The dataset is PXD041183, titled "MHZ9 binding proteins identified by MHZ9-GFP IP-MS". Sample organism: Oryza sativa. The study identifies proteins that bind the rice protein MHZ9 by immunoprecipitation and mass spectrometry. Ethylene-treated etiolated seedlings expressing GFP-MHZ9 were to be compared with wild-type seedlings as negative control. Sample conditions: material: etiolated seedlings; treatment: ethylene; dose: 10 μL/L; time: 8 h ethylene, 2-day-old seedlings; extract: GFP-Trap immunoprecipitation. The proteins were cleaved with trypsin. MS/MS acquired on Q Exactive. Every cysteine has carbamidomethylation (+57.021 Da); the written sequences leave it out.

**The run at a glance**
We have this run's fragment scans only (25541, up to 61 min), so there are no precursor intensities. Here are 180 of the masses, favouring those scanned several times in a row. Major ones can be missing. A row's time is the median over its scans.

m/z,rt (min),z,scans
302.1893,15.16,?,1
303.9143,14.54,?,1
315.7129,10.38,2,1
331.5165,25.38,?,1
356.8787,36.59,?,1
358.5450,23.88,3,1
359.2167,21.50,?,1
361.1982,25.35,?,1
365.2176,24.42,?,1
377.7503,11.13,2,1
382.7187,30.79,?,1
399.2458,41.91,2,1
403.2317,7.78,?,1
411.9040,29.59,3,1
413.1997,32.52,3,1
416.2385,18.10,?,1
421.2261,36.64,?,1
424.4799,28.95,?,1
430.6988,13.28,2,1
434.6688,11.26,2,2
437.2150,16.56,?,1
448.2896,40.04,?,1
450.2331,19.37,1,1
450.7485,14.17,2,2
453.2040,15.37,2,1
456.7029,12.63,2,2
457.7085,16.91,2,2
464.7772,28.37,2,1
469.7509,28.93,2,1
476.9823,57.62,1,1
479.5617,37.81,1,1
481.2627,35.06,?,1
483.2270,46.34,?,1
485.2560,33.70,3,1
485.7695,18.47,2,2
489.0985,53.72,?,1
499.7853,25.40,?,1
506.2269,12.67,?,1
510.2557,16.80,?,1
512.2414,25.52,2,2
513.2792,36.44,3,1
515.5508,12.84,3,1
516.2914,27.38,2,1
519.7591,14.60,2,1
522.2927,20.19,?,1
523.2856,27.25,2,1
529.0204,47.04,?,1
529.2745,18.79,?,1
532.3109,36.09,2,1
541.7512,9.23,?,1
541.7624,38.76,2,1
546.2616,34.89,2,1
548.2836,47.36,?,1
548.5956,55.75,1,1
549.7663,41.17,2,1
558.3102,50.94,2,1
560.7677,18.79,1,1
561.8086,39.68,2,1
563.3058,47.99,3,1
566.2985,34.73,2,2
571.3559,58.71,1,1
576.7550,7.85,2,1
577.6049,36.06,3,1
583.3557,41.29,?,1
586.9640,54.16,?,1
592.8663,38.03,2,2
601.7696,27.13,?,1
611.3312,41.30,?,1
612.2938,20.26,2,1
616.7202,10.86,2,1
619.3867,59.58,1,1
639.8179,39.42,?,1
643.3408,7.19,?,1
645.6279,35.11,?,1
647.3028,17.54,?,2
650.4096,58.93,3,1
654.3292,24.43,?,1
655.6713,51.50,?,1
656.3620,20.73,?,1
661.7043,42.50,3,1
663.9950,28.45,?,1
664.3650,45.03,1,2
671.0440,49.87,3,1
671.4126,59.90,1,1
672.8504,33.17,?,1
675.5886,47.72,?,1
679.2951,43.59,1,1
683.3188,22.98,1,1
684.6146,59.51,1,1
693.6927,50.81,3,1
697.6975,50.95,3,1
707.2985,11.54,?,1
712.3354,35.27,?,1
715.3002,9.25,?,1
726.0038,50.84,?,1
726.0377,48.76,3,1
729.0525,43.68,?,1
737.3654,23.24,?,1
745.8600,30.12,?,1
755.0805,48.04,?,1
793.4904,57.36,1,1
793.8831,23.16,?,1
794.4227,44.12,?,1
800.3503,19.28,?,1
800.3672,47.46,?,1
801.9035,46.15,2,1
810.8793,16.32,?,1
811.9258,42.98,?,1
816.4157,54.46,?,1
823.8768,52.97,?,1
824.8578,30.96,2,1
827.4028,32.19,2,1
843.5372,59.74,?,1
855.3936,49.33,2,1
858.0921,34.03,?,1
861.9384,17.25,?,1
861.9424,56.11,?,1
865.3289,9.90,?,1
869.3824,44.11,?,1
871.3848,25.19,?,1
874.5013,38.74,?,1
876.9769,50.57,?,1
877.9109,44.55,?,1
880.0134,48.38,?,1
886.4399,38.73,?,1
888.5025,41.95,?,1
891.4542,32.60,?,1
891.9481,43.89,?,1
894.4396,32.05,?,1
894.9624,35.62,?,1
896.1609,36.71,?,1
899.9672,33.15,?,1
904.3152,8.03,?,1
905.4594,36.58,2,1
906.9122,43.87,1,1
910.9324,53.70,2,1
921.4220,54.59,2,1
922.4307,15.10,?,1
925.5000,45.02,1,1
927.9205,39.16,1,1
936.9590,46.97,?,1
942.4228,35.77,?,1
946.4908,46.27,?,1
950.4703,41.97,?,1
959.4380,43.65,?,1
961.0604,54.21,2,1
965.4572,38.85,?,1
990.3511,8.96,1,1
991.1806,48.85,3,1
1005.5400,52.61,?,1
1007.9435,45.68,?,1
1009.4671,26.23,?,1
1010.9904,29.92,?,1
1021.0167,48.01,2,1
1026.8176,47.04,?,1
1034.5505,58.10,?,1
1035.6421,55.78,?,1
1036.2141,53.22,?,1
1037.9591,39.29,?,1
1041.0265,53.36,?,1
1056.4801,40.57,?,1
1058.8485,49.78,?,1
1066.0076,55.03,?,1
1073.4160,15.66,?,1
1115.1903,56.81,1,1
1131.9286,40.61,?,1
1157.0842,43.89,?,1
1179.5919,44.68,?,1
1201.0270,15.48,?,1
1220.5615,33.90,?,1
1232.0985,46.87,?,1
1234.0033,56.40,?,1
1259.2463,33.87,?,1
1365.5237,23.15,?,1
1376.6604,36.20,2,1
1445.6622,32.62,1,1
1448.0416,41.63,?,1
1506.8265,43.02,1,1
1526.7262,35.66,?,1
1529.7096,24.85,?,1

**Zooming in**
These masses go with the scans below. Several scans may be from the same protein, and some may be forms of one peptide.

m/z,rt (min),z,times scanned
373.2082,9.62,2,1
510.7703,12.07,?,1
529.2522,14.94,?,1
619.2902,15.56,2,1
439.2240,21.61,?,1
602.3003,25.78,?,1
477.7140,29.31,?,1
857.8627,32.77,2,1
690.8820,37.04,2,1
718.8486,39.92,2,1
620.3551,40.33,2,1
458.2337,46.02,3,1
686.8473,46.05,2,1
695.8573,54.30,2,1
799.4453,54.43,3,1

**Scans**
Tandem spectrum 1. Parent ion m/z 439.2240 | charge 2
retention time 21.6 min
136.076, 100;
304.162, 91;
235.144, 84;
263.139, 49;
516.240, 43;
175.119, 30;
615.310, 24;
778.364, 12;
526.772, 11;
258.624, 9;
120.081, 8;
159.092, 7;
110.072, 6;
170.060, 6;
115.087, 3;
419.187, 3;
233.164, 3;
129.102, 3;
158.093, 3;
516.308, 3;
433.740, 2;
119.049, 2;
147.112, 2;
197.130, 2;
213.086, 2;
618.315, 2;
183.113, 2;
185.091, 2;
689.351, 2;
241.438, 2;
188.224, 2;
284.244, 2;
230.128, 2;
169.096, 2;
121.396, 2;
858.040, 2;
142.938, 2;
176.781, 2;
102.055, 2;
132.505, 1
Identified fragments: y1 +R = 175.119 | y2 +E = 304.162 | y3 +D = 419.187 | y4 +P = 516.240 | y4++ = 258.624 | y5 +V = 615.310 | b2 +VY = 263.139 | y1-NH3 = 158.093 | a2 = 235.144 | PD-CO internal = 185.091 | VP internal = 197.130 | PD internal = 213.086 | Imm-E = 102.055 | Imm-Y = 136.076
Peptide matches: {"VYVPDER": "firm, 99%"}

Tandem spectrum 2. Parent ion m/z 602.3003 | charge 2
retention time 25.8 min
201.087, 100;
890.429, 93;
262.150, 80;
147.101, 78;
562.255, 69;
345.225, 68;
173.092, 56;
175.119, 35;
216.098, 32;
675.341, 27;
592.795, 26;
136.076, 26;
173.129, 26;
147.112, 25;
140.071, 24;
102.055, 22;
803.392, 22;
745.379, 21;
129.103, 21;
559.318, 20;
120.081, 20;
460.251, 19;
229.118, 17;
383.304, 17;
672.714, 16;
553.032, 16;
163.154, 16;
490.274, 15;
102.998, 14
Identified fragments: y1 +R = 175.119 | y2 +S = 262.150 | y5 +AND = 562.255 | y6 +I = 675.341 | y7 +Q = 803.392 | y8 +S = 890.429 | b2 +EA = 201.087 | a1 = 102.055 | a2 = 173.092 | SQ internal = 216.098
Peptide matches: {"EAISQIANDSR": "firm, 99%"}

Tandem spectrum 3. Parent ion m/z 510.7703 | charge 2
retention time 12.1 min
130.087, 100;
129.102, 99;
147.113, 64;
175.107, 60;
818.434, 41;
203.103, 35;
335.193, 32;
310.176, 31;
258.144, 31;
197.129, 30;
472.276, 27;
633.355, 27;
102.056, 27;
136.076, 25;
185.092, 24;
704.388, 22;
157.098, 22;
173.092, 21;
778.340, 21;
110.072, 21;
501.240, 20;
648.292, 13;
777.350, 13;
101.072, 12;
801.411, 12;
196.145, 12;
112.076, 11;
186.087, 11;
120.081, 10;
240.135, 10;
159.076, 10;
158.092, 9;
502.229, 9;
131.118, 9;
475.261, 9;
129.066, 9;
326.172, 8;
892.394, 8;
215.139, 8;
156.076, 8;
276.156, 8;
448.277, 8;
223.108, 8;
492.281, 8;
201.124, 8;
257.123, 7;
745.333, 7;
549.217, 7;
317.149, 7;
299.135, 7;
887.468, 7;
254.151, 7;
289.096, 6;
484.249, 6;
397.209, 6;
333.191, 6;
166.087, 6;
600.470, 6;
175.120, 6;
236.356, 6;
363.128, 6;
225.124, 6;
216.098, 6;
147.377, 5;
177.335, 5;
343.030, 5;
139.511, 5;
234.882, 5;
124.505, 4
Identified fragments: y1 +K = 147.113 | y3 +TS = 335.193 | y4 +I = 448.277 | y6 +GQ = 633.355 | y7 +A = 704.388 | y8 +N = 818.434 | b2 +TT = 203.103 | b3 +N = 317.149 | y1-H2O = 129.102 | y1-NH3 = 130.087 | y8-NH3 = 801.411 | b2-H2O = 185.092 | b3-H2O = 299.135 | a2 = 175.107 | AGQ internal = 257.123 | Imm-Q = 101.072
Peptide matches: {"TTNAGQITSK": "firm, 99%"}

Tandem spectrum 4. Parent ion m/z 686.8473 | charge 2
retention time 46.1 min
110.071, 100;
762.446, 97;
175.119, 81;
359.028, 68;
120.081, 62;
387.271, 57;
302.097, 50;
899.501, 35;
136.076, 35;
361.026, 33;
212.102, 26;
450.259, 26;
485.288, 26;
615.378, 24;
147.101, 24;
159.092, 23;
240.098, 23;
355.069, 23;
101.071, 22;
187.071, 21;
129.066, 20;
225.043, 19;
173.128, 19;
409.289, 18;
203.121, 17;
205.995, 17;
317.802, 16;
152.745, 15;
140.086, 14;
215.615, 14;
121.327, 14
Identified fragments: y1 +R = 175.119 | y3 +VI = 387.271 | y5 +LD = 615.378 | y6 +F = 762.446 | y7 +H = 899.501 | y7++ = 450.259 | b2 +AD = 187.071 | b3 +D = 302.097 | Imm-H = 110.071 | Imm-F = 120.081
Peptide matches: {"ADDATHFLDVIR": "firm, 99%"}

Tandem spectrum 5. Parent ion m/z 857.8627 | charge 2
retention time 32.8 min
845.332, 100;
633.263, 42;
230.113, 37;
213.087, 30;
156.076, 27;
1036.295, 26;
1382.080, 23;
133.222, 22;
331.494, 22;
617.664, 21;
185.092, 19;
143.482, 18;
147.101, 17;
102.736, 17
Identified fragments: y1 +H = 156.076 | y5 = 633.263 | y7 +PD = 845.332 | b2 +DP = 213.087 | a2 = 185.092
Peptide matches: {"DPLNDTDVPDGYQEH": "good, 90%"}

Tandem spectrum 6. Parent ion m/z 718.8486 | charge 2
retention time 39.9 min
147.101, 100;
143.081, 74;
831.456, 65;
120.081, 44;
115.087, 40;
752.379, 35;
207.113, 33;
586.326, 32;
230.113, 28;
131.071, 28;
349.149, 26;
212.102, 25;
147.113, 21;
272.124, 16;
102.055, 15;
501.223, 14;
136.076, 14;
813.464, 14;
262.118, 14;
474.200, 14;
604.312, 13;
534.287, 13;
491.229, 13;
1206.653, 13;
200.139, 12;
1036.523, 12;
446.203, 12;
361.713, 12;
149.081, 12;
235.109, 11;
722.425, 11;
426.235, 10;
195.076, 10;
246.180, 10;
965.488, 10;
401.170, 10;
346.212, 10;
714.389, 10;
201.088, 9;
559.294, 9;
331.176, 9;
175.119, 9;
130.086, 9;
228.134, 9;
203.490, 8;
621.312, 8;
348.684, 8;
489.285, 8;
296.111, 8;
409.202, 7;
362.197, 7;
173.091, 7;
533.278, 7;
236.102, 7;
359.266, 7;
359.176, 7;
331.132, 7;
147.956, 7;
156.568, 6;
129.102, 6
Identified fragments: y1 +K = 147.113 | y2 +V = 246.180 | y3 +L = 359.266 | y6 +YDD = 752.379 | y7++ +V = 426.235 | y8 +N = 965.488 | y9 +A = 1036.523 | b2 +AA = 143.081 | b3 +E = 272.124 | b4 +E = 401.170 | y1-H2O = 129.102 | y1-NH3 = 130.086 | a2 = 115.087 | Imm-E = 102.055 | Imm-Y = 136.076
Peptide matches: {"AAEEANVYDDLVK": "firm, 99%"}

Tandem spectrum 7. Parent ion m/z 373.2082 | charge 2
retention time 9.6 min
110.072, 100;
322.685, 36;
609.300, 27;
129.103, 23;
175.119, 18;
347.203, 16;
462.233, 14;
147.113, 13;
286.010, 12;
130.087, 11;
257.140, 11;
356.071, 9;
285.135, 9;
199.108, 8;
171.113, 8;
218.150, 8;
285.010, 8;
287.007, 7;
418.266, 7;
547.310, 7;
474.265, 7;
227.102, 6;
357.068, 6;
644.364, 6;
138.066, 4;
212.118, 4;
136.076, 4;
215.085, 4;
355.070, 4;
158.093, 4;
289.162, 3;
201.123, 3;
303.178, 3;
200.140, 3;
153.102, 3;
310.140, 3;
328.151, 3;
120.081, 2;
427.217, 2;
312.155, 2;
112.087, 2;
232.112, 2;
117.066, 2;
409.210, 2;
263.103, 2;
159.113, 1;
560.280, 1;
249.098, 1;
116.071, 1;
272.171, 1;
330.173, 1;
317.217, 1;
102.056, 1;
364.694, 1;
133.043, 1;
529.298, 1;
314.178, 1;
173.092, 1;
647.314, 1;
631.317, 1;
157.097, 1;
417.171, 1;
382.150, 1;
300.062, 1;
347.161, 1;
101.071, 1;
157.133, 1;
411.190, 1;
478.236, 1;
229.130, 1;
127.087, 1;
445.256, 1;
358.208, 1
Identified fragments: y1 +K = 147.113 | y2 +A = 218.150 | y3 +V = 317.217 | y4 +T = 418.266 | y5 +E = 547.310 | y6 +P = 644.364 | y6++ = 322.685 | b2 +TP = 199.108 | b3 +E = 328.151 | y1-H2O = 129.103 | y1-NH3 = 130.087 | y2-H2O = 200.140 | y2-NH3 = 201.123 | y5-H2O = 529.298 | b3-H2O = 310.140 | b4-H2O = 411.190 | a2 = 171.113 | parent-NH3++ = 364.694 | PETV internal = 427.217 | Imm-E = 102.056
Peptide matches: {"TPETVAK": "firm, 99%"}

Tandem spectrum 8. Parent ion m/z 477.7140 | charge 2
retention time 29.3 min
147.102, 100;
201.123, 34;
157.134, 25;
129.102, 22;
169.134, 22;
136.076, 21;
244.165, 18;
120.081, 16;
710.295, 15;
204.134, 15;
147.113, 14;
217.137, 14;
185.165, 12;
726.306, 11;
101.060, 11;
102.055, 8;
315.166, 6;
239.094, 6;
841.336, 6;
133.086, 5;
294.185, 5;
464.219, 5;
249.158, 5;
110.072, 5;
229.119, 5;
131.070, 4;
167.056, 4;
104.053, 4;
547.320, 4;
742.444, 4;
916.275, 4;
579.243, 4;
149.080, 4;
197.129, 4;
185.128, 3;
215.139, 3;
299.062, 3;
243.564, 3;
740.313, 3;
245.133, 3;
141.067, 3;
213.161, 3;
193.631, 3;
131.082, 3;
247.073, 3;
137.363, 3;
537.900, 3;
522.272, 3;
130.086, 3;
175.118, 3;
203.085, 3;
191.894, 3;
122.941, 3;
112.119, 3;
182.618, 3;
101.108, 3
Identified fragments: y1 +K = 147.113 | y2 +G = 204.134 | y4 +ME = 464.219 | y5 +D = 579.243 | y6 +F = 726.306 | b2 +VE = 229.119 | y1-H2O = 129.102 | y1-NH3 = 130.086 | y3-H2O = 315.166 | a2 = 201.123 | Imm-K = 101.108 | Imm-E = 102.055 | Imm-M = 104.053 | Imm-F = 120.081
Peptide matches: {"VEFDMEGK": "firm, 98%"}

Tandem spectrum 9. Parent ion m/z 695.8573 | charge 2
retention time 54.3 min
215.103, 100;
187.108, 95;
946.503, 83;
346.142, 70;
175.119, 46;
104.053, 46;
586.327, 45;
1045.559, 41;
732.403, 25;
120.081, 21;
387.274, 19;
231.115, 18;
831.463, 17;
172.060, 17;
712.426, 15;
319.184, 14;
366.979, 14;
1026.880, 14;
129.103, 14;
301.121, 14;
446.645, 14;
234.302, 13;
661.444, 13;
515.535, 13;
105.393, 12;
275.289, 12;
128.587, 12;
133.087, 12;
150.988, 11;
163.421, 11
Identified fragments: y1 +R = 175.119 | y3 +VL = 387.274 | y6 +VMD = 732.403 | y7 +V = 831.463 | y8 +D = 946.503 | y9 +V = 1045.559 | b2 +DV = 215.103 | b3 +M = 346.142 | a2 = 187.108 | VM internal = 231.115 | Imm-M = 104.053
Peptide matches: {"DVMVDVVMDVLR": "firm, 99%"}

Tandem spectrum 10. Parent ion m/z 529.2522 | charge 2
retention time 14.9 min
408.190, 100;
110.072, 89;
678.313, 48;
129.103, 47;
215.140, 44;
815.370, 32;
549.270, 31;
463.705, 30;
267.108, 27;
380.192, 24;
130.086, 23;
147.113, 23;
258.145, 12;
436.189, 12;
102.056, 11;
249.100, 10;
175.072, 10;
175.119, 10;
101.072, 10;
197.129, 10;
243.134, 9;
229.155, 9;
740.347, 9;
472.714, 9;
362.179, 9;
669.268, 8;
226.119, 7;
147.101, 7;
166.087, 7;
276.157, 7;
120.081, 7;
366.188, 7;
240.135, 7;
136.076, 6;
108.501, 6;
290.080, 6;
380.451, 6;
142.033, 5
Identified fragments: y1 +K = 147.113 | y2 +E = 276.157 | y3 +C = 436.189 | y4 +L = 549.270 | y5 +E = 678.313 | y6 +H = 815.370 | y6++ = 408.190 | y7++ +E = 472.714 | b2 +LE = 243.134 | b3 +H = 380.192 | y1-H2O = 129.103 | y1-NH3 = 130.086 | y2-H2O = 258.145 | y7-H2O++ = 463.705 | b3-H2O = 362.179 | a2 = 215.140 | EH-H2O internal = 249.100 | EH internal = 267.108 | CE internal = 290.080 | Imm-E = 102.056 | Imm-H = 110.072
Peptide matches: {"LEHELCEK": "firm, 99%"}

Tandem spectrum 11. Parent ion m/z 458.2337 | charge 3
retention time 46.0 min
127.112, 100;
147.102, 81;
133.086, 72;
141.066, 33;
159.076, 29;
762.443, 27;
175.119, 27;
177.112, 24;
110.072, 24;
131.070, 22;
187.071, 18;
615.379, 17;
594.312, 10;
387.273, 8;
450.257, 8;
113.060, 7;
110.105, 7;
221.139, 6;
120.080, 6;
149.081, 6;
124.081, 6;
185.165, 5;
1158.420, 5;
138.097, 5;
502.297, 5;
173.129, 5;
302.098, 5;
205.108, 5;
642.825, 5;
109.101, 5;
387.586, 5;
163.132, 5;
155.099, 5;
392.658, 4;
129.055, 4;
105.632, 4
Same neutral mass as scan 4, in a different charge state and at about the same time. Recurring here: scan 4's b2, b3, y1, y3, y5, y6 and y7++.
Identified fragments: y1 +R = 175.119 | y3 +VI = 387.273 | y4 +D = 502.297 | y5 +L = 615.379 | y6 +F = 762.443 | y7++ +H = 450.257 | b2 +AD = 187.071 | b3 +D = 302.098 | a2 = 159.076 | Imm-H = 110.072 | Imm-F = 120.080
Peptide matches: {"ADDATHFLDVIR": "firm, 99%"}

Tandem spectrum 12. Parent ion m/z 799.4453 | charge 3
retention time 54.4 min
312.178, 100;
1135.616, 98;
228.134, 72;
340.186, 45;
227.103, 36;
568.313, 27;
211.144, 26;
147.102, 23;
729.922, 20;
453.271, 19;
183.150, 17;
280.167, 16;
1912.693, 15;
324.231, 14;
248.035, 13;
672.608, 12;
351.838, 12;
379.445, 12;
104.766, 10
Identified fragments: y2 +HR = 312.178 | y10 = 1135.616 | y10++ = 568.313 | y13++ +PLI = 729.922 | b2 +LN = 228.134 | PL-CO internal = 183.150 | PL internal = 211.144 | EP internal = 227.103 | PEL internal = 340.186 | PELL internal = 453.271
Peptide matches: {"LNEPELLEPLIPSILANLDHR": "tentative, 60%"}

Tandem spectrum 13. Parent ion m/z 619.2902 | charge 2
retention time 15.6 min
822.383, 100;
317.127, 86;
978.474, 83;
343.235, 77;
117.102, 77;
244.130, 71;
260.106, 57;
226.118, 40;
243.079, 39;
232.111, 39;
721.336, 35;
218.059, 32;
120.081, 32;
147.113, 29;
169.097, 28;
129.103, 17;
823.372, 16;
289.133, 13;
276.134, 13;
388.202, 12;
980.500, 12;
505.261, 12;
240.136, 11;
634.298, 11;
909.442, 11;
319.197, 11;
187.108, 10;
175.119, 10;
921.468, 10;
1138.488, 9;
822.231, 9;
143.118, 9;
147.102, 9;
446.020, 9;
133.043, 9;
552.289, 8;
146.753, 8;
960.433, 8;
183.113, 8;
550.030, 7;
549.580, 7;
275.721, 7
Identified fragments: y1 +K = 147.113 | y3 +TA = 319.197 | y5 +GE = 505.261 | y6 +E = 634.298 | y7 +S = 721.336 | y8 +T = 822.383 | y10 +GV = 978.474 | b2 +VC = 260.106 | b3 +G = 317.127 | y1-H2O = 129.103 | a2 = 232.111 | a3 = 289.133 | CG internal = 218.059 | Imm-C(cam) = 133.043
Peptide matches: {"VCGVTSEGETAK": "firm, 99%"}

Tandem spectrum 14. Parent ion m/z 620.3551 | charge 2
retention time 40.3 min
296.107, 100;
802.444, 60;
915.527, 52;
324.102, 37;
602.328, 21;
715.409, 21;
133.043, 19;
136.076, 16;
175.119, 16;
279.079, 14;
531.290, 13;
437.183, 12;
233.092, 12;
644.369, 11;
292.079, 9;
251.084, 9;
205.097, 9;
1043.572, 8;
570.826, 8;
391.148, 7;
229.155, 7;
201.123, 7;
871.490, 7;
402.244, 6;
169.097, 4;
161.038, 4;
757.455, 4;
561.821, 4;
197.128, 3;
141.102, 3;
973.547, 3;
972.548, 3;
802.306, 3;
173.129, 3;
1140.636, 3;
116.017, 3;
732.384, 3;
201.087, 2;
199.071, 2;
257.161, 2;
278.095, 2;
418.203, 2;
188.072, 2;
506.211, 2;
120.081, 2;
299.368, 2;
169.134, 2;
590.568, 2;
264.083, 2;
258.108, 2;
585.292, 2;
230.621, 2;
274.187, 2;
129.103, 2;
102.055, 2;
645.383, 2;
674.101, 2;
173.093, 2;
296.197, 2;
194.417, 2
Identified fragments: y1 +R = 175.119 | y4 +GEG = 418.203 | y5 +L = 531.290 | y6 +L = 644.369 | y7 +I = 757.455 | y8 +N = 871.490 | y9 +T = 972.548 | y10 +A = 1043.572 | y11 +P = 1140.636 | y11++ = 570.826 | b2 +VP = 197.128 | y11-H2O++ = 561.821 | a2 = 169.134 | Imm-E = 102.055 | y9 M+1 = 973.547
Peptide matches: {"VPATNILLGEGR": "good, 90%"}
Another precursor seems to contribute: CYLSLAEQVR, charge 2, m/z 619.81; its peaks: y2 = 274.187 | b2 = 324.102 | y3 = 402.244 | b3 = 437.183 | y5 = 602.328 | y6 = 715.409 | y7 = 802.444 | y8 = 915.527

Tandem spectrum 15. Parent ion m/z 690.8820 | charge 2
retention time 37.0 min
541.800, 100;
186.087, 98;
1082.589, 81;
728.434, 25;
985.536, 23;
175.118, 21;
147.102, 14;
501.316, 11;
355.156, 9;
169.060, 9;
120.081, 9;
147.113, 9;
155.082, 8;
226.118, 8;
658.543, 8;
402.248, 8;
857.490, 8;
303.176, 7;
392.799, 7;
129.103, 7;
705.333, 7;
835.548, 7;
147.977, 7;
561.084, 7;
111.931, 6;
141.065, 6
Identified fragments: y1 +R = 175.118 | y2 +Q = 303.176 | y3 +V = 402.248 | y4 +V = 501.316 | y6 +NL = 728.434 | y7 +E = 857.490 | y9 +GA = 985.536 | y10 +P = 1082.589 | y10++ = 541.800 | b2 +AN = 186.087 | b2-NH3 = 169.060 | PG internal = 155.082 | PGA internal = 226.118
Peptide matches: {"ANLPGAENLVVQR": "firm, 99%"}

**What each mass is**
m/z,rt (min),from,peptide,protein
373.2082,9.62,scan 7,TPETVAK,Os11g0104900
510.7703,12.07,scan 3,TTNAGQITSK,Os11g0104900 (or a close relative)
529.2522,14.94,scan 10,LEHELCEK,YCHF1 (or a close relative)
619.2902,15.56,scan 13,VCGVTSEGETAK,Guanosine nucleotide diphosphate dissociation inhibitor (A0A0P0WMC0)
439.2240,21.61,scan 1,VYVPDER,YCHF1 (or a close relative)
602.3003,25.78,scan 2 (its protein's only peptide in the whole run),EAISQIANDSR,Ribosomal protein (B9F5C6) (rests on one peptide)
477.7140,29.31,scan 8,VEFDMEGK,Guanosine nucleotide diphosphate dissociation inhibitor (A0A0P0WMC0)
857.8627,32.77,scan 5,DPLNDTDVPDGYQEH,Acyl-coenzyme A oxidase (A3B7J2)
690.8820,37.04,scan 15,ANLPGAENLVVQR,Os11g0104900 (or a close relative)
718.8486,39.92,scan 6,AAEEANVYDDLVK,Os11g0104900 (or a close relative)
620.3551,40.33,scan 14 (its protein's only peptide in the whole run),VPATNILLGEGR,Acyl-CoA dehydrogenase (Q69J84) (rests on one peptide)
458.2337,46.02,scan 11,ADDATHFLDVIR,Os11g0104900 (or a close relative)
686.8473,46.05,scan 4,ADDATHFLDVIR,Os11g0104900 (or a close relative)
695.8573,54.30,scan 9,DVMVDVVMDVLR,Os11g0174000 (or a close relative)
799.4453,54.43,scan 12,LNEPELLEPLIPSILANLDHR (uncertain),"Os11g0174000, if the peptide is right"

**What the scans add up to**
- Scans 1 and 10: 2 peptides of Obg-like ATPase 1 (YCHF1, Q6Z1J6). These scans cover residues 66-72 and 183-190 of its 394 residues. Each could also come from a close relative.
- Scans 3, 4, 6, 7, 11 and 15: 5 peptides of Clathrin heavy chain 1 (Os11g0104900, Q2RBN7). These scans cover residues 232-241, 368-380, 407-413 and 1145-1169 of its 1708 residues. 4 of the peptides could also come from a close relative.
- Scans 8 and 13: 2 peptides of Guanosine nucleotide diphosphate dissociation inhibitor (Os05g0418000, A0A0P0WMC0). These scans cover residues 258-277 of its 445 residues.